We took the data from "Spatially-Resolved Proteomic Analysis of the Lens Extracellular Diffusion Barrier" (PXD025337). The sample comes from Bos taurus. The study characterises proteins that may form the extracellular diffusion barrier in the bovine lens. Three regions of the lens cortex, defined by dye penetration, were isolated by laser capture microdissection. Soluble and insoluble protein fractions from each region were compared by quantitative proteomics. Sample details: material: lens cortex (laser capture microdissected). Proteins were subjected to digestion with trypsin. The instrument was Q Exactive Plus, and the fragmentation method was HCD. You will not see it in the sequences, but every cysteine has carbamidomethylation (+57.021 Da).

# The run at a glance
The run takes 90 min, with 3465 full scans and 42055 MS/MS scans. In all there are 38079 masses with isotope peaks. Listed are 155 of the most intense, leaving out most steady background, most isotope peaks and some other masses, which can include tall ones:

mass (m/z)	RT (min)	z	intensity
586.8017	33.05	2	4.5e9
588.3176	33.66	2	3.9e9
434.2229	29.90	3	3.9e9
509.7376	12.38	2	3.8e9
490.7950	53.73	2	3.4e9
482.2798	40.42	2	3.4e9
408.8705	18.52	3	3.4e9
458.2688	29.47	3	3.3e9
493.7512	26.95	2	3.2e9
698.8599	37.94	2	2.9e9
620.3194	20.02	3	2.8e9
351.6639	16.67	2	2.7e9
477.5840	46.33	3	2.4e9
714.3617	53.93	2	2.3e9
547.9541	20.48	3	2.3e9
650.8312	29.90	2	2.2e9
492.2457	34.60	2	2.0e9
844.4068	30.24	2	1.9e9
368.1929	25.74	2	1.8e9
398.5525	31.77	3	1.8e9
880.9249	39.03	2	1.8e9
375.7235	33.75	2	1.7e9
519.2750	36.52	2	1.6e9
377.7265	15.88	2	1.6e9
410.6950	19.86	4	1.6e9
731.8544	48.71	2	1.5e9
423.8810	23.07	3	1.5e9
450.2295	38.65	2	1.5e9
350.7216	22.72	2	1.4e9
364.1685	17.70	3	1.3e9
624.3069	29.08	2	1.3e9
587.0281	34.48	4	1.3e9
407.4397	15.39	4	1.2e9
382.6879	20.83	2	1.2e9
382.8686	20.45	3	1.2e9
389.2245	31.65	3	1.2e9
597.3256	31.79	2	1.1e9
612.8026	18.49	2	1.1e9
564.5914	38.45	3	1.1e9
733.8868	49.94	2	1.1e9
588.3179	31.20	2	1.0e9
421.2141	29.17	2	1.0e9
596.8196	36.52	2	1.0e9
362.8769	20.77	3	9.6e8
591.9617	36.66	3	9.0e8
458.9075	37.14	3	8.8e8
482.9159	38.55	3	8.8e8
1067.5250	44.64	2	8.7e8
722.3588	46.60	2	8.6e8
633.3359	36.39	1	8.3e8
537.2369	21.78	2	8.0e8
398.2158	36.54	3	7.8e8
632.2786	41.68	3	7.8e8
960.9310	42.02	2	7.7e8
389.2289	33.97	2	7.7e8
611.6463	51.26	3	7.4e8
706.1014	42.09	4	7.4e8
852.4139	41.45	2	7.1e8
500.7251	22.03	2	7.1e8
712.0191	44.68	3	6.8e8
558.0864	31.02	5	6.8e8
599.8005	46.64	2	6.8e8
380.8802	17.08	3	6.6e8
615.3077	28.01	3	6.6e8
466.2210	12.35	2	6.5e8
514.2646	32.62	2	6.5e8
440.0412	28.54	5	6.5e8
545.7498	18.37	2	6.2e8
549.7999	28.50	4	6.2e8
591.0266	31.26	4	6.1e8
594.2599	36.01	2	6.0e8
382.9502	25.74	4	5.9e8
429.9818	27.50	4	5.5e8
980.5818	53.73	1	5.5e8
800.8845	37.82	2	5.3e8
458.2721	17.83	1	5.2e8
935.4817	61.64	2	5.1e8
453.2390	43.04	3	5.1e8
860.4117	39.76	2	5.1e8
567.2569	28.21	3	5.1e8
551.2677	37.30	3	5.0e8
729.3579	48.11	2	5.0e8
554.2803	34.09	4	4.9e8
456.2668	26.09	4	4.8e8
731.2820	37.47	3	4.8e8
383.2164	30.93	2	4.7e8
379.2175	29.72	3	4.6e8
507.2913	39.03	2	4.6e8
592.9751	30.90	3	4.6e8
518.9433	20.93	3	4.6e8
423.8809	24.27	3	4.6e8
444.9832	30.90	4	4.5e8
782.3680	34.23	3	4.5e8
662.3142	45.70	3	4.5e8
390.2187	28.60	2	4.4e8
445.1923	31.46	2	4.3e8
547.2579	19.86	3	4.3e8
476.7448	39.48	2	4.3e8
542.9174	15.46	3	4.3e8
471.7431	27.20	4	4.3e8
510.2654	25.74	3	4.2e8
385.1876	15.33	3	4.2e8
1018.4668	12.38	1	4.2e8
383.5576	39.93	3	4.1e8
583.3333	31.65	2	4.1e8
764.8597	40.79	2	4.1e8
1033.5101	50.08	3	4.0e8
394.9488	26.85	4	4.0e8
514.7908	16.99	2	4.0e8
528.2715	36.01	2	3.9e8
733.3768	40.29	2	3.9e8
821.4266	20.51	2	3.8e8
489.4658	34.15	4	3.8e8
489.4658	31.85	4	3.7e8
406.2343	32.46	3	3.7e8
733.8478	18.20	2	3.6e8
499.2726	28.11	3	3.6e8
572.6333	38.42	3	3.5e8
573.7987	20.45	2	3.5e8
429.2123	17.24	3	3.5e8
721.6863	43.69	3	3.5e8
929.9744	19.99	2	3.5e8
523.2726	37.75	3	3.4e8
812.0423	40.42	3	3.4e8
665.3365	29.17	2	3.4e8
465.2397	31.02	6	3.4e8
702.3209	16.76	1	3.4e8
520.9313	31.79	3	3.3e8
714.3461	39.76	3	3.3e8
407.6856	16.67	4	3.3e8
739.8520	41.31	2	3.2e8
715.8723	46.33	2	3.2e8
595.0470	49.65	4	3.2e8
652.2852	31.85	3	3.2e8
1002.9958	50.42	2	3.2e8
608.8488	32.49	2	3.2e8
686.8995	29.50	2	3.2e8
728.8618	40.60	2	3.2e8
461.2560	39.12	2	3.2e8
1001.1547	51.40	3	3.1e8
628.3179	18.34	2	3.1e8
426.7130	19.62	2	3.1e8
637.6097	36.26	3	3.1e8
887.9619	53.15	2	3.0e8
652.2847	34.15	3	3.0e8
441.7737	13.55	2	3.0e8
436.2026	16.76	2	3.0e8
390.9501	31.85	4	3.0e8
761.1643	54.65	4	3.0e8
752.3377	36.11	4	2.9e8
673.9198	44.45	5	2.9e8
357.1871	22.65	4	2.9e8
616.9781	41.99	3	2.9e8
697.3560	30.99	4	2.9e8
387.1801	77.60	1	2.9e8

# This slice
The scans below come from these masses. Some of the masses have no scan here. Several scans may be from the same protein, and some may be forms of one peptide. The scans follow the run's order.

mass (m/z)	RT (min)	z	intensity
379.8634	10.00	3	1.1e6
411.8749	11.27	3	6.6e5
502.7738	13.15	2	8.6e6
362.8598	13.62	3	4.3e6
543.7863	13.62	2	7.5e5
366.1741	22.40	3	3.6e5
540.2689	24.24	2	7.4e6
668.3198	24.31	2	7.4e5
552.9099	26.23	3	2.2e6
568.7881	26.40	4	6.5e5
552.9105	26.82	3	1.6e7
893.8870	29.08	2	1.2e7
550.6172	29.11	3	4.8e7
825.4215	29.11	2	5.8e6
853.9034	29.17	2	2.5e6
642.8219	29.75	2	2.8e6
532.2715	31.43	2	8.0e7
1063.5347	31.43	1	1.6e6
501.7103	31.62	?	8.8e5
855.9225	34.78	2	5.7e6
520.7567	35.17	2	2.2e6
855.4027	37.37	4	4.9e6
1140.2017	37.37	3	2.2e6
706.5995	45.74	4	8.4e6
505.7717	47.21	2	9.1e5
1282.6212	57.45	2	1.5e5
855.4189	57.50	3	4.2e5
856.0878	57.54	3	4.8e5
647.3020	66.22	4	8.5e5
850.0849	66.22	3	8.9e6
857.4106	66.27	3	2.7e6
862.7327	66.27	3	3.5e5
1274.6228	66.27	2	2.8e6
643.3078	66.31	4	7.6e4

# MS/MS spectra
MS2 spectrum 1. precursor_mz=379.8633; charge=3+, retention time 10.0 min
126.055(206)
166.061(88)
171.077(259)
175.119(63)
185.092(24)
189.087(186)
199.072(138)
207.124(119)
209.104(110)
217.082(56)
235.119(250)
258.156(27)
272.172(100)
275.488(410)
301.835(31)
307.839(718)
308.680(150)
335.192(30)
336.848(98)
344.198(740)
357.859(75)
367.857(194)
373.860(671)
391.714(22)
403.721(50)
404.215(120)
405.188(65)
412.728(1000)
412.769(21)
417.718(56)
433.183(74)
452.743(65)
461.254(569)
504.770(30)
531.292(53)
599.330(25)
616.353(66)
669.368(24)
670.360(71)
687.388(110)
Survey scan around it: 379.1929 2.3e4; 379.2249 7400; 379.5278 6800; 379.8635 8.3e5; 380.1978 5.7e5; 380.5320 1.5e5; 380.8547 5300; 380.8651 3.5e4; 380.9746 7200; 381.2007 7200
Sequence: ESPHATSRPR, probability 99%
Protein: Drebrin-like protein (DBNL, A6H7G2)
Peaks accounted for:
175.12 → y1
272.17 → y2
258.16 → y4^2
616.35 → y5
308.68 → y5^2
687.39 → y6
344.20 → y6^2
412.73 → y7^2
275.49 → y7^3
461.25 → y8^2
307.84 → y8^3
504.77 → y9^2
336.85 → y9^3
217.08 → b2
599.33 → y5-17
670.36 → y6-17
335.19 → y6-18^2
403.72 → y7-18^2
404.22 → y7-17^2
452.74 → y8-17^2
199.07 → b2-18
433.18 → b4-18
189.09 → a2
373.86 → precursor-18^3
185.09 → internal SP
207.12 → internal PH-28
209.10 → internal HA
235.12 → internal PH

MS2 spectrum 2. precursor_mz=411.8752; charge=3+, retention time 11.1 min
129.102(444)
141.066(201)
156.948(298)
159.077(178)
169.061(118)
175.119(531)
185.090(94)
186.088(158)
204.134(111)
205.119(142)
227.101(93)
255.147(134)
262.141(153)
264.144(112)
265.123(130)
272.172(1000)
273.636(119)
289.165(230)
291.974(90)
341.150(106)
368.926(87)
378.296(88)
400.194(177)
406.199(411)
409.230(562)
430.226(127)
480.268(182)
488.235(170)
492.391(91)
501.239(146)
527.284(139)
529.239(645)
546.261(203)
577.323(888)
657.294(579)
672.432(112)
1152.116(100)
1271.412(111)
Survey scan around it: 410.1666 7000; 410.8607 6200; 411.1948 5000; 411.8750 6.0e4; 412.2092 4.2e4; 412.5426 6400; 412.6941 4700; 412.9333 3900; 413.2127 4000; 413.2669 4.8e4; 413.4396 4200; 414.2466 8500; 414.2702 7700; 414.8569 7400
Sequence: NREEQPAHPR, probability 99%
Protein: Drebrin-like protein (DBNL, A6H7G2)
Peaks accounted for:
175.12 → y1
272.17 → y2
409.23 → y3
205.12 → y3^2
480.27 → y4
577.32 → y5
289.17 → y5^2
400.19 → b3
529.24 → b4
265.12 → b4^2
657.29 → b5
255.15 → y2-17
501.24 → a4
406.20 → precursor-17^3

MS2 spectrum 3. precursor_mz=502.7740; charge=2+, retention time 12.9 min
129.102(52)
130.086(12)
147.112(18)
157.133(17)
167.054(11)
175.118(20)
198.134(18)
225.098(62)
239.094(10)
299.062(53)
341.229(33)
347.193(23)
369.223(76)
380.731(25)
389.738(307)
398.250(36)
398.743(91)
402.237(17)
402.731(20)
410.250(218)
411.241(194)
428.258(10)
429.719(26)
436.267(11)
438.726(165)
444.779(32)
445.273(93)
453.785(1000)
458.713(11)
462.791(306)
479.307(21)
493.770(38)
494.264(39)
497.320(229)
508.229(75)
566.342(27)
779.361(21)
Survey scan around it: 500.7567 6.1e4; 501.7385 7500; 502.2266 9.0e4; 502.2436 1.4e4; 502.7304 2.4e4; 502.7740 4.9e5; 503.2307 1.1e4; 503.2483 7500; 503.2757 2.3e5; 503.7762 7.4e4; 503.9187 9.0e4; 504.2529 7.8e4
Sequence: LARS[Phospho]PPRK, probability 55%
Protein: Filensin (BFSP1, Q06002), if the peptide is right
Peaks accounted for:
147.11 → y1
497.32 → y4
341.23 → b3
508.23 → b4
429.72 → b7^2
129.10 → y1-18
130.09 → y1-17
479.31 → y4-18
566.34 → y5-98
410.25 → b4-98
380.73 → b7-98^2
157.13 → a2
453.79 → precursor-98^2
493.77 → precursor-18^2
494.26 → precursor-17^2

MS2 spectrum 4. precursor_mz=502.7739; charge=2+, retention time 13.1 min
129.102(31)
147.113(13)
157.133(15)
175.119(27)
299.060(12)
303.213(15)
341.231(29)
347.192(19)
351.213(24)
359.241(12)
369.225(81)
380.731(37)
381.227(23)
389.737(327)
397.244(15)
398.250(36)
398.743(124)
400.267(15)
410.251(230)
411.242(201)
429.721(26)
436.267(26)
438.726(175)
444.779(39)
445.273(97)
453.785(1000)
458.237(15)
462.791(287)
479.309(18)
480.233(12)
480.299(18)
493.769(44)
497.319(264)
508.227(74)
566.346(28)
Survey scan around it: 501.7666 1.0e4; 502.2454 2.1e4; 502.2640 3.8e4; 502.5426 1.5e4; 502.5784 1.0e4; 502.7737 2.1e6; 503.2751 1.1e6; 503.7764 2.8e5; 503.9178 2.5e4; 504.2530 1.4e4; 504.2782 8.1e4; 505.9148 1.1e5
Sequence: LARS[Phospho]PPRK, probability 99%
Protein: Filensin (BFSP1, Q06002)
Peaks accounted for:
147.11 → y1
303.21 → y2
400.27 → y3
497.32 → y4
341.23 → b3
508.23 → b4
429.72 → b7^2
129.10 → y1-18
479.31 → y4-18
566.35 → y5-98
397.24 → y7-98^2
410.25 → b4-98
380.73 → b7-98^2
157.13 → a2
480.23 → a4
453.79 → precursor-98^2
493.77 → precursor-18^2
351.21 → internal PPR

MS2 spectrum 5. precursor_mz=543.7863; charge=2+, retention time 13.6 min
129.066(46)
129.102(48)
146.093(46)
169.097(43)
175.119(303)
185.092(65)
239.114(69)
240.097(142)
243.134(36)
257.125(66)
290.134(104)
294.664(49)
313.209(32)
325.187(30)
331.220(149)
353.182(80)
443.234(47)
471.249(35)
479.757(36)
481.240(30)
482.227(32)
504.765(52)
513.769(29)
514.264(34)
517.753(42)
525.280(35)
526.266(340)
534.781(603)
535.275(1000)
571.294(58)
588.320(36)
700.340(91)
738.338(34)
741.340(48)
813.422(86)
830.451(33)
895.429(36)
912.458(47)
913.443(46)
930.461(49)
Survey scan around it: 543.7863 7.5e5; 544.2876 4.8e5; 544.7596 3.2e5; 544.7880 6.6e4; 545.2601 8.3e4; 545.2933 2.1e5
Sequence: QQLEQERR, probability 99%
Protein: Drebrin-like protein (DBNL, A6H7G2)
Peaks accounted for:
175.12 → y1
331.22 → y2
588.32 → y4
294.66 → y4^2
830.45 → y6
479.76 → y7^2
257.13 → b2
912.46 → b7
313.21 → y2-18
443.23 → y3-17
571.29 → y4-17
700.34 → y5-17
813.42 → y6-17
471.25 → y7-17^2
239.11 → b2-18
240.10 → b2-17
353.18 → b3-17
481.24 → b4-18
482.23 → b4-17
738.34 → b6-18
895.43 → b7-17
534.78 → precursor-18^2
535.28 → precursor-17^2
243.13 → internal LE

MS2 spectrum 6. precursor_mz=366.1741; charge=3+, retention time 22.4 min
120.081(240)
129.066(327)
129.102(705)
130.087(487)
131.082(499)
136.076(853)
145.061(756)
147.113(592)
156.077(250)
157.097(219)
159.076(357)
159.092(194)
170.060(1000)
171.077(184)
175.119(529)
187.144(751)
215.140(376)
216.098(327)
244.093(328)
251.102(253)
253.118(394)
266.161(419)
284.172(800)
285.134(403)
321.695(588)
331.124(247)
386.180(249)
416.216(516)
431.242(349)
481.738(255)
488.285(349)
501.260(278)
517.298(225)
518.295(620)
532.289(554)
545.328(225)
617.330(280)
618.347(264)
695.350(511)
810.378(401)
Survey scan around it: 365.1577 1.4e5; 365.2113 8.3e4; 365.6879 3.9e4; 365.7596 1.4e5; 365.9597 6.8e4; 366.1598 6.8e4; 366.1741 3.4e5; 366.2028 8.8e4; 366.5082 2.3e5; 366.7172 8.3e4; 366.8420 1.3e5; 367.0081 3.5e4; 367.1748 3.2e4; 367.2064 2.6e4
Sequence: ASGAN[Deamidated]YTFHK, probability 99%
Protein: Drebrin-like protein (DBNL, A6H7G2)
Peaks accounted for:
147.11 → y1
284.17 → y2
431.24 → y3
532.29 → y4
695.35 → y5
810.38 → y6
159.08 → b2
216.10 → b3
129.10 → y1-18
130.09 → y1-17
266.16 → y2-18
131.08 → a2
244.09 → internal GAN[Deamidated]
331.12 → internal SGAN[Deamidated]
386.18 → internal TFH
120.08 → immonium F
136.08 → immonium Y

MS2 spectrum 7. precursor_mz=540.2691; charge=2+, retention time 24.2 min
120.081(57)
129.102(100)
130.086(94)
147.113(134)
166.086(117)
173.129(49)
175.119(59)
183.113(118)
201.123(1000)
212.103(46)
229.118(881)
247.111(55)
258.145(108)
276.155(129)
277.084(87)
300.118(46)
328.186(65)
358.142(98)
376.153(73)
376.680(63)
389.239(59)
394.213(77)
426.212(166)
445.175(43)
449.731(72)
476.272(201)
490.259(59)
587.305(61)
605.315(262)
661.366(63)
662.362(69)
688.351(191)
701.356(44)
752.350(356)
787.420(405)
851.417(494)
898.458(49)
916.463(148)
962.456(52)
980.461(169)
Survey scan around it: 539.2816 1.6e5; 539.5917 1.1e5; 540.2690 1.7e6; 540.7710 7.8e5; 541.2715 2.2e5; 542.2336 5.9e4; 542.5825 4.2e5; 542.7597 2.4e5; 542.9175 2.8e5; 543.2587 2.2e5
Sequence: VEVM[Oxidation]ESIEK, probability 99%
Protein: Filensin (BFSP1, Q06002)
Peaks accounted for:
147.11 → y1
276.16 → y2
389.24 → y3
476.27 → y4
605.32 → y5
752.35 → y6
376.68 → y6^2
851.42 → y7
426.21 → y7^2
980.46 → y8
229.12 → b2
328.19 → b3
129.10 → y1-18
130.09 → y1-17
258.15 → y2-18
587.31 → y5-18
688.35 → y6-64
787.42 → y7-64
394.21 → y7-64^2
916.46 → y8-64
962.46 → y8-18
201.12 → a2
247.11 → internal VM[Oxidation]
277.08 → internal M[Oxidation]E
358.14 → internal EVM[Oxidation]-18
376.15 → internal EVM[Oxidation]

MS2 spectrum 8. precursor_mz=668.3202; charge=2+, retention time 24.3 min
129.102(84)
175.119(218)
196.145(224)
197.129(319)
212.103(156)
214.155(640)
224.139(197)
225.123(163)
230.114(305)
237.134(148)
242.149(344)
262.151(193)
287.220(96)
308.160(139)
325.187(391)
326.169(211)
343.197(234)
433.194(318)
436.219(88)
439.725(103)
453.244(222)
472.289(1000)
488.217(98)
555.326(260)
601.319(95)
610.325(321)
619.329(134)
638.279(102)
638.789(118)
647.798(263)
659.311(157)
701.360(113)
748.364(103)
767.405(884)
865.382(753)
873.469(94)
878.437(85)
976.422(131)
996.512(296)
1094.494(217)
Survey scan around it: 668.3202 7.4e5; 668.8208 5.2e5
Sequence: QLTQPDT[Phospho]PISR, probability 99%
Protein: Drebrin-like protein (DBNL, A6H7G2)
Peaks accounted for:
175.12 → y1
262.15 → y2
472.29 → y4
865.38 → y7
433.19 → y7^2
1094.49 → y9
242.15 → b2
343.20 → b3
555.33 → y5-98
767.41 → y7-98
976.42 → y8-17
488.22 → y8-18^2
996.51 → y9-98
224.14 → b2-18
225.12 → b2-17
325.19 → b3-18
326.17 → b3-17
453.24 → b4-18
214.16 → a2
619.33 → precursor-98^2
659.31 → precursor-18^2
212.10 → internal TQ-18
230.11 → internal TQ

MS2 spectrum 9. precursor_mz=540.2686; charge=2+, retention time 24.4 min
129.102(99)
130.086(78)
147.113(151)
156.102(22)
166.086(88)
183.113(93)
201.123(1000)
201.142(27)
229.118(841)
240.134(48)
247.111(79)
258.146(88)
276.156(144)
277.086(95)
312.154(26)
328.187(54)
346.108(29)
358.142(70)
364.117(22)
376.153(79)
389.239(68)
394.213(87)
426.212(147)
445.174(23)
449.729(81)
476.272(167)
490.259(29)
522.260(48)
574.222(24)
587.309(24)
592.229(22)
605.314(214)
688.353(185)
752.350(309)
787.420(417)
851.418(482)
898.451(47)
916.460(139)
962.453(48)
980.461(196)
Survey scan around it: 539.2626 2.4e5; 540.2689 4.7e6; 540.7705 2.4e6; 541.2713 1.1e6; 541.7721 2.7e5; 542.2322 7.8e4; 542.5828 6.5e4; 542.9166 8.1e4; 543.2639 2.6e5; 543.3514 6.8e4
The same precursor as scan 7 and at about the same time. Shared peaks include scan 7's y2, y3, y4, y5, y6, y7, y7^2 and y8.
Sequence: VEVM[Oxidation]ESIEK, probability 99%
Protein: Filensin (BFSP1, Q06002)
Peaks accounted for:
147.11 → y1
276.16 → y2
389.24 → y3
476.27 → y4
605.31 → y5
752.35 → y6
851.42 → y7
426.21 → y7^2
980.46 → y8
229.12 → b2
328.19 → b3
129.10 → y1-18
130.09 → y1-17
258.15 → y2-18
587.31 → y5-18
688.35 → y6-64
787.42 → y7-64
394.21 → y7-64^2
916.46 → y8-64
962.45 → y8-18
201.12 → a2
247.11 → internal VM[Oxidation]
277.09 → internal M[Oxidation]E
346.11 → internal M[Oxidation]ES-18
358.14 → internal EVM[Oxidation]-18
364.12 → internal M[Oxidation]ES
376.15 → internal EVM[Oxidation]

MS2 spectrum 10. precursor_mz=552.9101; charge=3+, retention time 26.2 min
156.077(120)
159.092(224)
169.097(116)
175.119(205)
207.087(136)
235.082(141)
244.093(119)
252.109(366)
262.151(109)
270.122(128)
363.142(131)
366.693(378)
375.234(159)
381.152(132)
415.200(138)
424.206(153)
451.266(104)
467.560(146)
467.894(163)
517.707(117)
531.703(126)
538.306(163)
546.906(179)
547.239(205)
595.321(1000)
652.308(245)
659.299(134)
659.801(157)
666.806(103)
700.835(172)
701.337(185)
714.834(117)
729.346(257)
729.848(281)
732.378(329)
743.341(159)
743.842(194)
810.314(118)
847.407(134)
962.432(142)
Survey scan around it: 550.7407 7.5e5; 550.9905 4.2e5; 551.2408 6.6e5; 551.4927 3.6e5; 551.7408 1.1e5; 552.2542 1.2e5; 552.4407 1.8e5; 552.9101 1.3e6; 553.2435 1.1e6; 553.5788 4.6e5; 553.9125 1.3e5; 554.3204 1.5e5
Sequence: HNEWQDDHGYISR, probability 75%
Peaks accounted for:
175.12 → y1
262.15 → y2
375.23 → y3
595.32 → y5
732.38 → y6
366.69 → y6^2
847.41 → y7
424.21 → y7^2
962.43 → y8
252.11 → b2
381.15 → b3
810.31 → b6
531.70 → b8^2
415.20 → y7-18^2
235.08 → b2-17
363.14 → b3-18
546.91 → precursor-18^3
547.24 → precursor-17^3
244.09 → internal NE
159.09 → immonium W

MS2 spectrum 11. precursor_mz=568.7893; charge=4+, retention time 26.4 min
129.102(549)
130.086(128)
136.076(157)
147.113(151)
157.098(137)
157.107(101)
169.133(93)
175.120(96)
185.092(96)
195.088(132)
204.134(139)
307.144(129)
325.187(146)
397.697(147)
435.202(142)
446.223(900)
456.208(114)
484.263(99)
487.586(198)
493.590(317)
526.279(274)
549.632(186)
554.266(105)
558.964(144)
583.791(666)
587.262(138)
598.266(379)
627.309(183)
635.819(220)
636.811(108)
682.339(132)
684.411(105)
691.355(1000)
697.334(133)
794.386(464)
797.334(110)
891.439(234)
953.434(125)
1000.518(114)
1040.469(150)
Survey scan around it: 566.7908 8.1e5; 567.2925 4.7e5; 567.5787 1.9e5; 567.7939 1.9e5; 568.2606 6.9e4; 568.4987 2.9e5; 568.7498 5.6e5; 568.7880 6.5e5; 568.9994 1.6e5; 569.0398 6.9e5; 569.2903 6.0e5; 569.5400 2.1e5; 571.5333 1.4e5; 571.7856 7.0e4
Sequence: RPLGQMRPDDSKPPVYGACK, probability 99%
Protein: Fumarylacetoacetase (FAH, A5PKH3)
Peaks accounted for:
147.11 → y1
307.14 → y2
435.20 → y4
598.27 → y5
697.33 → y6
794.39 → y7
397.70 → y7^2
891.44 → y8
446.22 → y8^2
526.28 → b9^2
583.79 → b10^2
627.31 → b11^2
691.36 → b12^2
493.59 → b13^3
558.96 → b15^3
129.10 → y1-18
130.09 → y1-17
175.12 → b3-18^2
136.08 → immonium Y

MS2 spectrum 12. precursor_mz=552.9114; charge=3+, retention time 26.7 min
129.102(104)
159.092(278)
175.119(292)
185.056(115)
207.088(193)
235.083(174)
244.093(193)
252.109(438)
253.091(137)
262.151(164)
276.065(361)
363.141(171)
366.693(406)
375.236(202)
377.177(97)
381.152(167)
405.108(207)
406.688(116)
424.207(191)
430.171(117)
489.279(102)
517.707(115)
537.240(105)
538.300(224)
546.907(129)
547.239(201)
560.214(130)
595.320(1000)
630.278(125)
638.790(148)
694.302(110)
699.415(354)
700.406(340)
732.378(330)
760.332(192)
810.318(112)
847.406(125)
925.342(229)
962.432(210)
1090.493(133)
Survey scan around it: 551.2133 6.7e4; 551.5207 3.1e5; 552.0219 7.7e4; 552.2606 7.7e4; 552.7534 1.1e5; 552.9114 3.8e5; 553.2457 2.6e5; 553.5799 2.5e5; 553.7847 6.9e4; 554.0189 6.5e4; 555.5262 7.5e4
Sequence: HNEWQDDHGYISR, probability 75%
Peaks accounted for:
175.12 → y1
262.15 → y2
375.24 → y3
538.30 → y4
595.32 → y5
732.38 → y6
366.69 → y6^2
847.41 → y7
424.21 → y7^2
962.43 → y8
1090.49 → y9
638.79 → y10^2
760.33 → y12^2
252.11 → b2
381.15 → b3
810.32 → b6
925.34 → b7
560.21 → b9^2
537.24 → y9-17^2
630.28 → y10-17^2
694.30 → y11-18^2
235.08 → b2-17
363.14 → b3-18
546.91 → precursor-18^3
547.24 → precursor-17^3
244.09 → internal NE
253.09 → internal DH
430.17 → internal NEW
159.09 → immonium W

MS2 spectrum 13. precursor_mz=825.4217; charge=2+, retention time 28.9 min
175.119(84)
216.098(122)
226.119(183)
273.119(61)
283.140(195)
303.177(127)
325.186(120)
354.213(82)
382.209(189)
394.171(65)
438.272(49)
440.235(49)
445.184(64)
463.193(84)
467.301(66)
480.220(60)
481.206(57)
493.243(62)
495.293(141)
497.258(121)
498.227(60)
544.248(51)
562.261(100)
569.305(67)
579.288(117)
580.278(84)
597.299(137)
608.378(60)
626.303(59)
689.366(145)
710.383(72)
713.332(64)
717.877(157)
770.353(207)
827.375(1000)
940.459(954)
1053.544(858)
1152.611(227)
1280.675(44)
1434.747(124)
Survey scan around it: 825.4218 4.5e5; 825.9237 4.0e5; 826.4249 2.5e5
Sequence: SQGPQVILGGSEGHGAR, probability 99%
Protein: Filensin (BFSP1, Q06002)
Peaks accounted for:
175.12 → y1
303.18 → y3
440.24 → y4
497.26 → y5
626.30 → y6
713.33 → y7
770.35 → y8
827.38 → y9
940.46 → y10
1053.54 → y11
1152.61 → y12
1280.68 → y13
689.37 → y14^2
1434.75 → y15
717.88 → y15^2
216.10 → b2
273.12 → b3
498.23 → b5
597.30 → b6
710.38 → b7
480.22 → b5-18
481.21 → b5-17
579.29 → b6-18
580.28 → b6-17
569.31 → a6
226.12 → internal PQ
283.14 → internal QGP
325.19 → internal PQV
382.21 → internal GPQV
438.27 → internal PQVI
608.38 → internal PQVILG

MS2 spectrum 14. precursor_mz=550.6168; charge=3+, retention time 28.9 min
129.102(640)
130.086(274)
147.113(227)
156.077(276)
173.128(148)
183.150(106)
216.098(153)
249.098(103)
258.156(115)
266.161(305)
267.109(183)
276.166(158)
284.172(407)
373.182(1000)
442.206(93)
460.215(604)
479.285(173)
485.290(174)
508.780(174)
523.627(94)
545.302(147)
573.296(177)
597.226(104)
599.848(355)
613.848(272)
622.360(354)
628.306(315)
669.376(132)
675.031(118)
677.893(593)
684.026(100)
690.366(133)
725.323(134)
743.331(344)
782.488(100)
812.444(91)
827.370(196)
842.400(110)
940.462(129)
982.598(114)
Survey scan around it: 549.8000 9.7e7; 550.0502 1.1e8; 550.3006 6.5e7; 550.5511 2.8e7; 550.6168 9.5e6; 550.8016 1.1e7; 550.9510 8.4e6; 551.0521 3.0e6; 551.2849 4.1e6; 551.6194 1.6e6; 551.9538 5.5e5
Same neutral mass as scan 13, in a different charge state and at about the same time. The peaks in common include that scan's b2, y9 and y10.
Sequence: SQGPQVILGGSEGHGAR, probability 60%
Protein: Filensin (BFSP1, Q06002), if the peptide is right
Peaks accounted for:
827.37 → y9
940.46 → y10
216.10 → b2
Likely also present: RTDSLSSLRPIKVDSQEHK, charge 4, m/z 549.80; its peaks: y1 147.11, b2 258.16, y2 284.17, b3 373.18, b4 460.22, b5 573.30, y5 628.31, y6 743.33, y7 842.40

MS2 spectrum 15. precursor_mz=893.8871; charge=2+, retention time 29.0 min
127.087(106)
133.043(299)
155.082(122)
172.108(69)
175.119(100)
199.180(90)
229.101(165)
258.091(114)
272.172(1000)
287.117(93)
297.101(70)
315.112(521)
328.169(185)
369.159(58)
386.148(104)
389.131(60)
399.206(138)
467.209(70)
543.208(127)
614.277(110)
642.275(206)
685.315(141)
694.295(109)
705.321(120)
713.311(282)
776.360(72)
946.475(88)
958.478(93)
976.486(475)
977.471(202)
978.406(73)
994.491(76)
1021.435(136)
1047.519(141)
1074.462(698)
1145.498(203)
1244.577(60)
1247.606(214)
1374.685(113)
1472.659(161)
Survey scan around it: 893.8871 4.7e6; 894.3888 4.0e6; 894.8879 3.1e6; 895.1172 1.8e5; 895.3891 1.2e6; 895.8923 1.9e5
Sequence: GPCPMVAPGPEGPST[Phospho]PR, probability 80%; else GPCPMVAPGPEGPS[Phospho]TPR, probability 15%
Localization is not certain.
Protein: Filensin (BFSP1, Q06002)
Peaks accounted for (top candidate):
175.12 → y1
272.17 → y2
694.30 → y6
1074.46 → y10
1145.50 → y11
1244.58 → y12
1472.66 → y14
155.08 → b2
315.11 → b3
543.21 → b5
642.28 → b6
713.31 → b7
976.49 → y10-98
1047.52 → y11-98
614.28 → y12-17^2
1374.69 → y14-98
297.10 → b3-18
127.09 → a2
287.12 → a3
685.32 → a7
229.10 → internal PM
258.09 → internal PC
328.17 → internal PMV
389.13 → internal CPM
399.21 → internal PMVA
133.04 → immonium C(cam)

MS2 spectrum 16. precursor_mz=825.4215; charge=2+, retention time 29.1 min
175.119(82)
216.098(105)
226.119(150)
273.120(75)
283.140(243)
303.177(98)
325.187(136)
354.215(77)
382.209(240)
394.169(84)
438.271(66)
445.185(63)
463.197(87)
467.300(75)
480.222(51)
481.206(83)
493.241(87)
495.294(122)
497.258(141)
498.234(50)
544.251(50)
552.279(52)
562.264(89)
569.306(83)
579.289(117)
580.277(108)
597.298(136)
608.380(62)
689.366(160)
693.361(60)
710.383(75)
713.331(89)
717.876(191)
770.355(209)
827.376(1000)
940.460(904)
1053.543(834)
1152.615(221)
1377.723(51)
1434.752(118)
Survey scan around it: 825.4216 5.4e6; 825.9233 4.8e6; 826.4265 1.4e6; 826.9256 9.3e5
The same precursor as scan 13 and at about the same time. The peaks in common include scan 13's y8, y9, y10, y11, y12, y14^2, y15 and y15^2.
Sequence: SQGPQVILGGSEGHGAR, probability 99%
Protein: Filensin (BFSP1, Q06002)
Peaks accounted for:
175.12 → y1
303.18 → y3
497.26 → y5
713.33 → y7
770.36 → y8
827.38 → y9
940.46 → y10
1053.54 → y11
1152.62 → y12
1377.72 → y14
689.37 → y14^2
1434.75 → y15
717.88 → y15^2
216.10 → b2
273.12 → b3
498.23 → b5
597.30 → b6
710.38 → b7
480.22 → b5-18
481.21 → b5-17
579.29 → b6-18
580.28 → b6-17
693.36 → b7-17
569.31 → a6
226.12 → internal PQ
283.14 → internal QGP
325.19 → internal PQV
382.21 → internal GPQV
438.27 → internal PQVI
608.38 → internal PQVILG

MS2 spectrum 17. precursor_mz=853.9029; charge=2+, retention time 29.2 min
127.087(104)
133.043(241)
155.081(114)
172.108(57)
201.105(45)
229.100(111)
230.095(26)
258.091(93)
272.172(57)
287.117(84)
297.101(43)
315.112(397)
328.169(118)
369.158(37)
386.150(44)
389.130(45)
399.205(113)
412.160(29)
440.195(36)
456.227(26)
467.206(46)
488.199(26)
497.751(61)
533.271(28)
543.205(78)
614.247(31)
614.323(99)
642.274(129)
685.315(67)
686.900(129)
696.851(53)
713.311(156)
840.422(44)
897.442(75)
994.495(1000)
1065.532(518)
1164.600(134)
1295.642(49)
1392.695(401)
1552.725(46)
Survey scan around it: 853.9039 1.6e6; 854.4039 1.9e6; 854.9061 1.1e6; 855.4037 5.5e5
Sequence: GPCPMVAPGPEGPSTPR, probability 99%
Protein: Filensin (BFSP1, Q06002)
Peaks accounted for:
272.17 → y2
614.32 → y6
840.42 → y8
897.44 → y9
994.50 → y10
497.75 → y10^2
1065.53 → y11
533.27 → y11^2
1164.60 → y12
1295.64 → y13
1392.70 → y14
696.85 → y14^2
1552.73 → y15
155.08 → b2
315.11 → b3
543.21 → b5
642.27 → b6
713.31 → b7
297.10 → b3-18
127.09 → a2
287.12 → a3
685.32 → a7
201.11 → internal PM-28
229.10 → internal PM
230.10 → internal PC-28
258.09 → internal PC
328.17 → internal PMV
389.13 → internal CPM
399.21 → internal PMVA
488.20 → internal CPMV
133.04 → immonium C(cam)

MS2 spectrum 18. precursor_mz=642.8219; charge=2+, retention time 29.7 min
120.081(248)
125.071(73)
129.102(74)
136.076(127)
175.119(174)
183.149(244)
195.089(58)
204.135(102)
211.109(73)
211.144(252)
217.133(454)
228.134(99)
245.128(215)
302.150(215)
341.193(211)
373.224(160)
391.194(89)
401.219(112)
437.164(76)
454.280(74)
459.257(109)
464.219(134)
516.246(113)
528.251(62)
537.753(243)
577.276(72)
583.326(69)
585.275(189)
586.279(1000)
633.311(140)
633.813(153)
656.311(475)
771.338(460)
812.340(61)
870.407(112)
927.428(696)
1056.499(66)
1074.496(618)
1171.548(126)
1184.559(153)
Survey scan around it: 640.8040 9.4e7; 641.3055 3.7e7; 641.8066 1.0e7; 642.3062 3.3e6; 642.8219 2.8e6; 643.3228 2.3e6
Sequence: IPFGVDAGHSER, probability 75%
Peaks accounted for:
175.12 → y1
391.19 → y3
528.25 → y4
585.28 → y5
656.31 → y6
771.34 → y7
870.41 → y8
927.43 → y9
464.22 → y9^2
1074.50 → y10
537.75 → y10^2
1171.55 → y11
586.28 → y11^2
211.14 → b2
577.28 → y11-18^2
183.15 → a2
633.81 → precursor-18^2
195.09 → internal GH
217.13 → internal PF-28
245.13 → internal PF
302.15 → internal PFG
401.22 → internal PFGV
516.25 → internal PFGVD
120.08 → immonium F

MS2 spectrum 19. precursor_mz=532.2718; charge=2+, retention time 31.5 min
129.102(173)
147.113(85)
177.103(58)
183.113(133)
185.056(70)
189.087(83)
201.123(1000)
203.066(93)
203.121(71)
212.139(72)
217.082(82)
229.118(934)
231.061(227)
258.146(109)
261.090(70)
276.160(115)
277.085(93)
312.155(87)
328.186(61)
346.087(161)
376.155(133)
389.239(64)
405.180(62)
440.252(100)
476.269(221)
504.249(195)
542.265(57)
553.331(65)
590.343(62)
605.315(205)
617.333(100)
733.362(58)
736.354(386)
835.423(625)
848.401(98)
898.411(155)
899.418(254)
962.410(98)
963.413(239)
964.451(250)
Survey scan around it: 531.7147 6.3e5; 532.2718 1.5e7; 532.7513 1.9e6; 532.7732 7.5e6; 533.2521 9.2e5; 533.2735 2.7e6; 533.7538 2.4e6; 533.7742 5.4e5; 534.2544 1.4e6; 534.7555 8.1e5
Against scan 9, this peptide measures about 15.99 Da lighter. The peaks in common include scan 9's b2, b3, y1, y3, y4 and y5. Moved by the same mass: scan 9's y6 to 736.35, y7 to 835.42.
Sequence: VEVMESIEK, probability 99%
Protein: Filensin (BFSP1, Q06002)
Peaks accounted for:
147.11 → y1
389.24 → y3
476.27 → y4
605.32 → y5
736.35 → y6
835.42 → y7
229.12 → b2
328.19 → b3
129.10 → y1-18
258.15 → y2-18
899.42 → b8-18
201.12 → a2
189.09 → internal ES-28
217.08 → internal ES
261.09 → internal ME

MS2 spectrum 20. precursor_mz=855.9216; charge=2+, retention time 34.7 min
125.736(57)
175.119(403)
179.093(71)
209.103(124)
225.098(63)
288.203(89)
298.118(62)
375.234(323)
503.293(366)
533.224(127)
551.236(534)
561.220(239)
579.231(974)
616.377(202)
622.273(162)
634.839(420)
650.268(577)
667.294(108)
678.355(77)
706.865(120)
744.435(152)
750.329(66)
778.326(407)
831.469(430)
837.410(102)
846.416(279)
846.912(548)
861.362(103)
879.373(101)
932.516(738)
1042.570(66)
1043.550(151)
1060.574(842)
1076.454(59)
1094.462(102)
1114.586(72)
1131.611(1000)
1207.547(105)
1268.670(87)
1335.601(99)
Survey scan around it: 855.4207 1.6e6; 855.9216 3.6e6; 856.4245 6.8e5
Sequence: unknown

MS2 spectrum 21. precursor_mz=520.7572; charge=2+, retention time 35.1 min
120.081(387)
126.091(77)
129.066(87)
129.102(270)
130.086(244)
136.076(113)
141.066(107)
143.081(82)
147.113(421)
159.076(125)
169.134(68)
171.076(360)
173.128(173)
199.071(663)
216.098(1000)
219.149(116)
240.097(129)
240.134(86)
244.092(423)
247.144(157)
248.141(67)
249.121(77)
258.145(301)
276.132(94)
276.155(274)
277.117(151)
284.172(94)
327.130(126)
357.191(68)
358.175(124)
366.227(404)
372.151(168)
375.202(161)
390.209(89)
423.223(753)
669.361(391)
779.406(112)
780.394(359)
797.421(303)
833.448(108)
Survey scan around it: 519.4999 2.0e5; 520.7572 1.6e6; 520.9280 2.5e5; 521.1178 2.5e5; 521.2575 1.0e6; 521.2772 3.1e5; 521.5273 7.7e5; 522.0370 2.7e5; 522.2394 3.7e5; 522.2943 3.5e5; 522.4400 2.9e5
Sequence: ENQVFEFK, probability 55%; else ENQVFFEK, probability 35%
The order of two neighbouring residues is in doubt.
Protein: M-phase inducer phosphatase 1 (CDC25A, A7MBD1), if the peptide is right
Peaks accounted for (top candidate):
147.11 → y1
423.22 → y3
669.36 → y5
797.42 → y6
244.09 → b2
372.15 → b3
129.10 → y1-18
130.09 → y1-17
779.41 → y6-18
780.39 → y6-17
390.21 → y6-18^2
216.10 → a2
219.15 → internal VF-28
247.14 → internal VF
249.12 → internal FE-28
277.12 → internal FE
375.20 → internal QVF
120.08 → immonium F

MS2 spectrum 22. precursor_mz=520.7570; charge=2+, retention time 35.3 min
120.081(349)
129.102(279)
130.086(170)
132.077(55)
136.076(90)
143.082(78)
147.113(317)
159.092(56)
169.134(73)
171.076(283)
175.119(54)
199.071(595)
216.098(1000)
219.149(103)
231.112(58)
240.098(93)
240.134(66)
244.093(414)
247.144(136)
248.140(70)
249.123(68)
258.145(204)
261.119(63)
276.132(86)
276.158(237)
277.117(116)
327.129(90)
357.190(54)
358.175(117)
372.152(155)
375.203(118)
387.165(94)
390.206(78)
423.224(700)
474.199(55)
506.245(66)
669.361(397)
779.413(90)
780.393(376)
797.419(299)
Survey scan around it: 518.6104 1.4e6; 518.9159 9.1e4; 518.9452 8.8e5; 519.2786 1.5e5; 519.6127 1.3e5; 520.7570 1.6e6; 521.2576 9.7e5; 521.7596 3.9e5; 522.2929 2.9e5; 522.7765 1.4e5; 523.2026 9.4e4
Sequence: ENQVFEFK, probability 60%; else ENQVFFEK, probability 30%
The order of two neighbouring residues is in doubt.
Protein: M-phase inducer phosphatase 1 (CDC25A, A7MBD1), if the peptide is right
Peaks accounted for (top candidate):
147.11 → y1
423.22 → y3
669.36 → y5
797.42 → y6
244.09 → b2
372.15 → b3
129.10 → y1-18
130.09 → y1-17
779.41 → y6-18
780.39 → y6-17
390.21 → y6-18^2
216.10 → a2
219.15 → internal VF-28
247.14 → internal VF
249.12 → internal FE-28
277.12 → internal FE
375.20 → internal QVF
120.08 → immonium F

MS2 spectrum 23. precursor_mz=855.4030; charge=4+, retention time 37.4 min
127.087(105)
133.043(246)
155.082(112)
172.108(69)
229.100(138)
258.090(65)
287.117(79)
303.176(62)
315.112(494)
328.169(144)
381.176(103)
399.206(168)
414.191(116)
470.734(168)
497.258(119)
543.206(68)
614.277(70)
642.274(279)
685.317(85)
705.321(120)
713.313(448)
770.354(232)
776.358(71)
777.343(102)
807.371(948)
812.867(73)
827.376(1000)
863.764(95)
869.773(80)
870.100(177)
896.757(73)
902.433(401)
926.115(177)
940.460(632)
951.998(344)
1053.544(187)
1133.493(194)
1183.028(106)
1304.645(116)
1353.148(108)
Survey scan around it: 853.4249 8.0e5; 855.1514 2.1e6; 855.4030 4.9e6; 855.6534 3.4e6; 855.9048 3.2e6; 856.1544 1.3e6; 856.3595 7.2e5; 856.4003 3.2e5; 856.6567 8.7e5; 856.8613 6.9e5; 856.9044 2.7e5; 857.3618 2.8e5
Sequence: GPCPMVAPGPEGPST[Phospho]PRSQGPQVILGGSEGHGAR via the M+1 peak, probability 65%; else GPCPMVAPGPEGPS[Phospho]TPRSQGPQVILGGSEGHGAR via the M+1 peak, probability 25%
Localization is not certain.
Protein: Filensin (BFSP1, Q06002)
Peaks accounted for (top candidate):
303.18 → y3
497.26 → y5
770.35 → y8
827.38 → y9
414.19 → y9^2
940.46 → y10
470.73 → y10^2
1053.54 → y11
952.00 → y19^2
902.43 → y27^3
926.12 → y28^3
155.08 → b2
315.11 → b3
543.21 → b5
642.27 → b6
713.31 → b7
1133.49 → b22^2
1183.03 → b23^2
127.09 → a2
287.12 → a3
614.28 → a6
685.32 → a7
229.10 → internal PM
258.09 → internal PC
328.17 → internal PMV
381.18 → internal PGPE
399.21 → internal PMVA
133.04 → immonium C(cam)

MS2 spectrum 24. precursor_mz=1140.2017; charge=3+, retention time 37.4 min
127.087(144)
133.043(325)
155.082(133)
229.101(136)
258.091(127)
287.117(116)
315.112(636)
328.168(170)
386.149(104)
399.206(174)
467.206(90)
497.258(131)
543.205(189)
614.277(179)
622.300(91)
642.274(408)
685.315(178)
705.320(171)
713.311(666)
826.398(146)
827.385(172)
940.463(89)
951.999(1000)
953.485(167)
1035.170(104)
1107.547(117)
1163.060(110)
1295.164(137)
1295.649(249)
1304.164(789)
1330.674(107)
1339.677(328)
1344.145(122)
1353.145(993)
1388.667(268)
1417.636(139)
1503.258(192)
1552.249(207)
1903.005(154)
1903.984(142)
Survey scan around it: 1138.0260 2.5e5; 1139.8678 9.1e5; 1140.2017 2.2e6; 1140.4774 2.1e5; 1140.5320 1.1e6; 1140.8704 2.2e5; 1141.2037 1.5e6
Sequence: GPCPMVAPGPEGPST[Phospho]PRSQGPQVILGGSEGHGAR via the M+1 peak, probability 80%; else GPCPMVAPGPEGPS[Phospho]TPRSQGPQVILGGSEGHGAR via the M+1 peak, probability 10%
Localization is not certain.
Protein: Filensin (BFSP1, Q06002)
Peaks accounted for (top candidate):
497.26 → y5
827.39 → y9
940.46 → y10
1903.01 → y19
952.00 → y19^2
1163.06 → y23^2
1388.67 → y28^2
1552.25 → y31^2
1035.17 → y31^3
155.08 → b2
315.11 → b3
543.21 → b5
642.27 → b6
713.31 → b7
1353.15 → b27^2
1339.68 → y28-98^2
1503.26 → y31-98^2
1417.64 → b15-98
1344.15 → b27-18^2
127.09 → a2
287.12 → a3
614.28 → a6
685.32 → a7
229.10 → internal PM
258.09 → internal PC
328.17 → internal PMV
399.21 → internal PMVA
133.04 → immonium C(cam)

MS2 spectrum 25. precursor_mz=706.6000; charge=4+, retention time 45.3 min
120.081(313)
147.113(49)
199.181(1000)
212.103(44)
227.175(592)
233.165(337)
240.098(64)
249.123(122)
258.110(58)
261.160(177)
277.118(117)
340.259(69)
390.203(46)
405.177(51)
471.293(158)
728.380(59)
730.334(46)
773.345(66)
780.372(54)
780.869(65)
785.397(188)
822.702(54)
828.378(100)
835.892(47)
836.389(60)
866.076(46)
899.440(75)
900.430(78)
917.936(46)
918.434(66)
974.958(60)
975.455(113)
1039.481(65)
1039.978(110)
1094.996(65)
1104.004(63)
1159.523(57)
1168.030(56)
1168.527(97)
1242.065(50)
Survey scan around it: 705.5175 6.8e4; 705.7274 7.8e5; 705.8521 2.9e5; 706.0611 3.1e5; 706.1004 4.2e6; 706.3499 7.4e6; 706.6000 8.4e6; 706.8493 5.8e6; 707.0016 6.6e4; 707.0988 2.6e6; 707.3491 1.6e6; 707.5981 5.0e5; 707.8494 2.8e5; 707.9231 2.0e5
Sequence: unidentified
Some peaks fit a peptide that may have been co-isolated: IIIFEQENFQGHSHELNGPCPNLK, charge 4, m/z 706.10; its peaks: y1 147.11, b2 227.18, b3 340.26, y4 471.29, y6 728.38, y7 785.40, y8 899.44

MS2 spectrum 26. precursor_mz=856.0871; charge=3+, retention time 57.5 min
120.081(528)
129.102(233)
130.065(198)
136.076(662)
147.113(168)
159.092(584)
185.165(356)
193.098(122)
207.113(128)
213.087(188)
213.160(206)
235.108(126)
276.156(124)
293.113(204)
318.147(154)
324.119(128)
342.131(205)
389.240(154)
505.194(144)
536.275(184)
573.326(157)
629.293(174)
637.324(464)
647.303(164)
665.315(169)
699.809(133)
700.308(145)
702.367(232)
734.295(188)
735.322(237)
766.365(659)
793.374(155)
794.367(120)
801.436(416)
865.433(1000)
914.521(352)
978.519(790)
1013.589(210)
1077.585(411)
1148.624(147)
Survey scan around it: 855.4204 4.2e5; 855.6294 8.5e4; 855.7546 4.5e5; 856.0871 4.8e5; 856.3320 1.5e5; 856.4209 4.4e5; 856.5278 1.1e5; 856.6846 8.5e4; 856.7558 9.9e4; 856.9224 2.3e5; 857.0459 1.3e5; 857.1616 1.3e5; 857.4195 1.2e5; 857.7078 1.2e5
Sequence: FSTESIQTYEETAVIVETM[Oxidation]IEK via the M+2 peak, probability 99%
Protein: Filensin (BFSP1, Q06002)
Peaks accounted for:
147.11 → y1
276.16 → y2
389.24 → y3
536.28 → y4
637.32 → y5
766.37 → y6
865.43 → y7
978.52 → y8
1077.59 → y9
1148.62 → y10
235.11 → b2
665.32 → b6
793.37 → b7
129.10 → y1-18
573.33 → y5-64
702.37 → y6-64
801.44 → y7-64
914.52 → y8-64
1013.59 → y9-64
318.15 → b3-18
647.30 → b6-18
207.11 → a2
185.17 → internal VI-28
213.16 → internal VI
293.11 → internal YE
120.08 → immonium F
136.08 → immonium Y

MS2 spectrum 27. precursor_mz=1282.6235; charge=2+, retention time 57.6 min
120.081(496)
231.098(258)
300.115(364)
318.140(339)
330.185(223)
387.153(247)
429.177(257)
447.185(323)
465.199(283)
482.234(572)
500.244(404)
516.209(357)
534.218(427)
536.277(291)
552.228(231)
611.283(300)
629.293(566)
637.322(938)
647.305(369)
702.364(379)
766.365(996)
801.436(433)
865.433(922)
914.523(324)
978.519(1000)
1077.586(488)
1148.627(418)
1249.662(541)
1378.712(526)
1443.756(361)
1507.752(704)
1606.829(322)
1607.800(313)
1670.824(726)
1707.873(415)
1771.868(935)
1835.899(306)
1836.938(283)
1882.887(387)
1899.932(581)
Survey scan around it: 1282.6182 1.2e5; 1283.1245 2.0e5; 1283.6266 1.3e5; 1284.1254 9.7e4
Sequence: FSTESIQTYEETAVIVETM[Oxidation]IEK, probability 99%
Protein: Filensin (BFSP1, Q06002)
Peaks accounted for:
536.28 → y4
637.32 → y5
766.37 → y6
865.43 → y7
978.52 → y8
1077.59 → y9
1148.63 → y10
1249.66 → y11
1378.71 → y12
1507.75 → y13
1670.82 → y14
1771.87 → y15
1899.93 → y16
465.20 → b4
552.23 → b5
702.36 → y6-64
801.44 → y7-64
914.52 → y8-64
1443.76 → y13-64
1606.83 → y14-64
1707.87 → y15-64
1882.89 → y16-17
318.14 → b3-18
447.19 → b4-18
534.22 → b5-18
647.31 → b6-18
231.10 → internal TE
120.08 → immonium F

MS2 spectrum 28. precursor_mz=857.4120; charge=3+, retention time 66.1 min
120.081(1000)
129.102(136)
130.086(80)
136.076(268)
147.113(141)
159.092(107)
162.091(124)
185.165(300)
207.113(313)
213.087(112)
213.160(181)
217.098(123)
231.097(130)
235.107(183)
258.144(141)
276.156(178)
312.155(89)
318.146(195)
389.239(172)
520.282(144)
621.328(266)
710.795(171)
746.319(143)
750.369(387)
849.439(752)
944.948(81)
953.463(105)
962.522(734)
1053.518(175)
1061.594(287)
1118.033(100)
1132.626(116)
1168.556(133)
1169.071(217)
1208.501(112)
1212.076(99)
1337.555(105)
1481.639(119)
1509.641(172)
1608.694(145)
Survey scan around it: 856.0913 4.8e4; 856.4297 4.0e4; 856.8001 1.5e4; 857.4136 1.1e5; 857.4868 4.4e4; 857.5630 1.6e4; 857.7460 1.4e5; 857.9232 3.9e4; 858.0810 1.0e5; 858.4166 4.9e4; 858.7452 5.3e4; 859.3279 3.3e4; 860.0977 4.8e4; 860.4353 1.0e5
Sequence: FSTESIQTYEETAVIVETMIEK plus a sodium ion in place of a proton (+21.982 Da), site not determined, probability 90%
Protein: Filensin (BFSP1, Q06002)
Peaks accounted for:
147.11 → y1
276.16 → y2
389.24 → y3
520.28 → y4
621.33 → y5
750.37 → y6
849.44 → y7
962.52 → y8
1061.59 → y9
1132.63 → y10
953.46 → y16^2
1053.52 → y18^2
1118.03 → y19^2
1168.56 → y20^2
1212.08 → y21^2
235.11 → b2
1208.50 → b10
1337.56 → b11
1509.64 → b13
1608.69 → b14
129.10 → y1-18
130.09 → y1-17
258.14 → y2-18
944.95 → y16-17^2
217.10 → b2-18
318.15 → b3-18
207.11 → a2
1481.64 → a13
185.17 → internal VI-28
213.09 → internal TE-18
213.16 → internal VI
231.10 → internal TE
120.08 → immonium F
136.08 → immonium Y

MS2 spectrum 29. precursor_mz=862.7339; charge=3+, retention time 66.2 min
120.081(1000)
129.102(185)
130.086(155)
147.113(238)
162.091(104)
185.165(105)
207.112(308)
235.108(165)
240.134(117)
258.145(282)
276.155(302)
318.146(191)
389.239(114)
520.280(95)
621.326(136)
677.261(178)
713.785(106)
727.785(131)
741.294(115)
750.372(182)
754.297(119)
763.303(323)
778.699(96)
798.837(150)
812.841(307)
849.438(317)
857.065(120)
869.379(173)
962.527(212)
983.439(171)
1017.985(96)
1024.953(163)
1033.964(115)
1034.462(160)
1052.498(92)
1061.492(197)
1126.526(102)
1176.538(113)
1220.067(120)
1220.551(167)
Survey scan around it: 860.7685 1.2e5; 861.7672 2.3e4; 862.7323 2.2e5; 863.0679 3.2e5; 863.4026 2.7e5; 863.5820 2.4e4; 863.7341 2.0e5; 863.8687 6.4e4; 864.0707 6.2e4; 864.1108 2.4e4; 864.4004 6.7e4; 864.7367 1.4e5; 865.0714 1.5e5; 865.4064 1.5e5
Compared with scan 28, the neutral mass is about 15.97 Da heavier. Recurring here: that scan's y1, y2, y3, y4, y5, y6, y7 and y8. Shifted by that mass, divided by the ion's charge: scan 28's y18^2 to 1061.49, y20^2 to 1176.54, y21^2 to 1220.07.
Sequence: FSTESIQTYEETAVIVETMIEK and a calcium ion in place of two protons (+37.947 Da), position not fixed by the fragments, probability 90%
Protein: Filensin (BFSP1, Q06002)
Peaks accounted for:
147.11 → y1
276.16 → y2
389.24 → y3
520.28 → y4
621.33 → y5
750.37 → y6
849.44 → y7
962.53 → y8
1017.99 → y17^2
1061.49 → y18^2
1176.54 → y20^2
1220.07 → y21^2
235.11 → b2
129.10 → y1-18
130.09 → y1-17
258.15 → y2-18
1052.50 → y18-18^2
318.15 → b3-18
207.11 → a2
857.07 → precursor-17^3
120.08 → immonium F

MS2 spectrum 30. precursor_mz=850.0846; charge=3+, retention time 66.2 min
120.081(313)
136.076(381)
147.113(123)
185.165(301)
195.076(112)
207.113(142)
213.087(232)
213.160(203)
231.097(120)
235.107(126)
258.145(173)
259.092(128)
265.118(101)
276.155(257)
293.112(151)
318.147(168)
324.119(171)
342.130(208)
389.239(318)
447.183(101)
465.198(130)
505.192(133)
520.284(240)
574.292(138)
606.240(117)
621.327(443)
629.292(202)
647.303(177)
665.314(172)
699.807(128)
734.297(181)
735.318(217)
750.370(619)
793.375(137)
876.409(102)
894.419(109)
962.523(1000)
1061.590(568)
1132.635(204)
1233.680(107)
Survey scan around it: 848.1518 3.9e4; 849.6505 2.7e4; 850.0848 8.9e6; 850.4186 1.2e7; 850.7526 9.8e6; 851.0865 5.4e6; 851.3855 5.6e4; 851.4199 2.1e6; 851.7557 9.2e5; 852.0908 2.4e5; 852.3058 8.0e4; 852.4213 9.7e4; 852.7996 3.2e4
Compared with scan 27, the neutral mass is about 16.00 Da lighter. Recurring here: scan 27's b4. Moved by the same mass: scan 27's y4 to 520.28, y5 to 621.33, y6 to 750.37, y8 to 962.52, y9 to 1061.59.
Sequence: FSTESIQTYEETAVIVETMIEK, probability 99%
Protein: Filensin (BFSP1, Q06002)
Peaks accounted for:
147.11 → y1
276.16 → y2
389.24 → y3
520.28 → y4
621.33 → y5
750.37 → y6
962.52 → y8
1061.59 → y9
1132.64 → y10
1233.68 → y11
235.11 → b2
465.20 → b4
665.31 → b6
793.38 → b7
894.42 → b8
258.15 → y2-18
318.15 → b3-18
447.18 → b4-18
647.30 → b6-18
876.41 → b8-18
207.11 → a2
185.17 → internal VI-28
213.09 → internal TE-18
213.16 → internal VI
231.10 → internal TE
259.09 → internal EE
265.12 → internal TY
293.11 → internal YE
120.08 → immonium F
136.08 → immonium Y

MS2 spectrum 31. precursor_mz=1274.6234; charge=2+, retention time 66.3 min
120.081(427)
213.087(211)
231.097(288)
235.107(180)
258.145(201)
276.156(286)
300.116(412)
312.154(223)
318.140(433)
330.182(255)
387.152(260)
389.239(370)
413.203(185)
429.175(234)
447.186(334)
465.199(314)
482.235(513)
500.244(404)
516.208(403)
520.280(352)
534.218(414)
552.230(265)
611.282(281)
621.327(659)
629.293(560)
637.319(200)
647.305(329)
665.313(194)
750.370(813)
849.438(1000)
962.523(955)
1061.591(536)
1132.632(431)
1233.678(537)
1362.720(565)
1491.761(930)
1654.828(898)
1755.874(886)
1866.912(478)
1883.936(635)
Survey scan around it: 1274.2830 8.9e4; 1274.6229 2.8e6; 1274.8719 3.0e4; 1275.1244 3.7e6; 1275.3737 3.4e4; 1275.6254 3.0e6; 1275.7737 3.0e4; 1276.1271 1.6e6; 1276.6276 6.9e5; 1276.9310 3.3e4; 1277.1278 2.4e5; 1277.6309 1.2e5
Same neutral mass as scan 30, in a different charge state and at about the same time. Shared peaks include scan 30's y3, y4, y5, y6, y8, y9, y10 and y11.
Sequence: FSTESIQTYEETAVIVETMIEK, probability 99%
Protein: Filensin (BFSP1, Q06002)
Peaks accounted for:
276.16 → y2
389.24 → y3
520.28 → y4
621.33 → y5
750.37 → y6
849.44 → y7
962.52 → y8
1061.59 → y9
1132.63 → y10
1233.68 → y11
1362.72 → y12
1491.76 → y13
1654.83 → y14
1755.87 → y15
1883.94 → y16
235.11 → b2
465.20 → b4
552.23 → b5
665.31 → b6
258.15 → y2-18
1866.91 → y16-17
447.19 → b4-18
534.22 → b5-18
647.31 → b6-18
637.32 → a6
213.09 → internal TE-18
231.10 → internal TE
120.08 → immonium F

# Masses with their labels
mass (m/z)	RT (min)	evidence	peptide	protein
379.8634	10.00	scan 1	ESPHATSRPR	DBNL
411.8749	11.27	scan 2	NREEQPAHPR	DBNL
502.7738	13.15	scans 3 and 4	LARS[Phospho]PPRK	BFSP1
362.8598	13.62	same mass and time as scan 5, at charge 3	QQLEQERR	DBNL
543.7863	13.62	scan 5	QQLEQERR	DBNL
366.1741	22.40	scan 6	ASGAN[Deamidated]YTFHK	DBNL
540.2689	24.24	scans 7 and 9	VEVM[Oxidation]ESIEK	BFSP1
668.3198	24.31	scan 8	QLTQPDT[Phospho]PISR	DBNL
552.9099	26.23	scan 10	HNEWQDDHGYISR (uncertain)	-
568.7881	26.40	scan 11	RPLGQMRPDDSKPPVYGACK	FAH
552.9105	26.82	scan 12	HNEWQDDHGYISR (uncertain)	-
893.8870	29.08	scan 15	GPCPMVAPGPEGPST[Phospho]PR (site uncertain)	BFSP1
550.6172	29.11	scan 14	SQGPQVILGGSEGHGAR (uncertain)	BFSP1, if the peptide is right
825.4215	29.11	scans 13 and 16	SQGPQVILGGSEGHGAR	BFSP1
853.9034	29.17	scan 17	GPCPMVAPGPEGPSTPR	BFSP1
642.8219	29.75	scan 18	IPFGVDAGHSER (uncertain)	-
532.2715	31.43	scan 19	VEVMESIEK	BFSP1
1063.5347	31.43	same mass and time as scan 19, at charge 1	VEVMESIEK	BFSP1
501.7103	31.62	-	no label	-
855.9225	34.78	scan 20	no label	-
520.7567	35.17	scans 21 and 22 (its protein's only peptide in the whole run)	ENQVFEFK (uncertain)	CDC25A, if the peptide is right (rests on one peptide)
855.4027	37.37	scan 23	GPCPMVAPGPEGPST[Phospho]PRSQGPQVILGGSEGHGAR via the M+1 peak (site uncertain)	BFSP1
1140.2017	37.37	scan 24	GPCPMVAPGPEGPST[Phospho]PRSQGPQVILGGSEGHGAR via the M+1 peak (site uncertain)	BFSP1
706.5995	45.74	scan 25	no label	-
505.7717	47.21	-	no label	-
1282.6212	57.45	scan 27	FSTESIQTYEETAVIVETM[Oxidation]IEK	BFSP1
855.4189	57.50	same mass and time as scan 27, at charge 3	FSTESIQTYEETAVIVETM[Oxidation]IEK	BFSP1
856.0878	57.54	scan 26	FSTESIQTYEETAVIVETM[Oxidation]IEK via the M+2 peak	BFSP1
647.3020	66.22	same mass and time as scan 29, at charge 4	FSTESIQTYEETAVIVETMIEK with a calcium ion in place of two protons (+37.947 Da) (unlocalised)	BFSP1
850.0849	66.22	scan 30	FSTESIQTYEETAVIVETMIEK	BFSP1
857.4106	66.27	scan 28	FSTESIQTYEETAVIVETMIEK + a sodium ion in place of a proton (+21.982 Da) (site open)	BFSP1
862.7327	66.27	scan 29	FSTESIQTYEETAVIVETMIEK and a calcium ion in place of two protons (+37.947 Da), position not fixed by the fragments	BFSP1
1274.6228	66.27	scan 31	FSTESIQTYEETAVIVETMIEK	BFSP1
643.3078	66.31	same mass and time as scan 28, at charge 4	FSTESIQTYEETAVIVETMIEK, carrying a sodium ion in place of a proton (+21.982 Da) at an undetermined site	BFSP1

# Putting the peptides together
- Scans 1, 2, 5, 6 and 8: 5 peptides of Drebrin-like protein (DBNL, A6H7G2). These scans cover residues 135-144, 203-210, 246-255 and 286-306 of its 423 residues.
- Scans 4, 7, 9, 13, 15, 16, 17, 19, 23, 24, 26, 27, 28, 29, 30 and 31: 6 peptides of Filensin (BFSP1, Q06002). These scans cover residues 660-693, 698-705 and 711-741 of its 757 residues. Scans 3 and 14 may belong here too.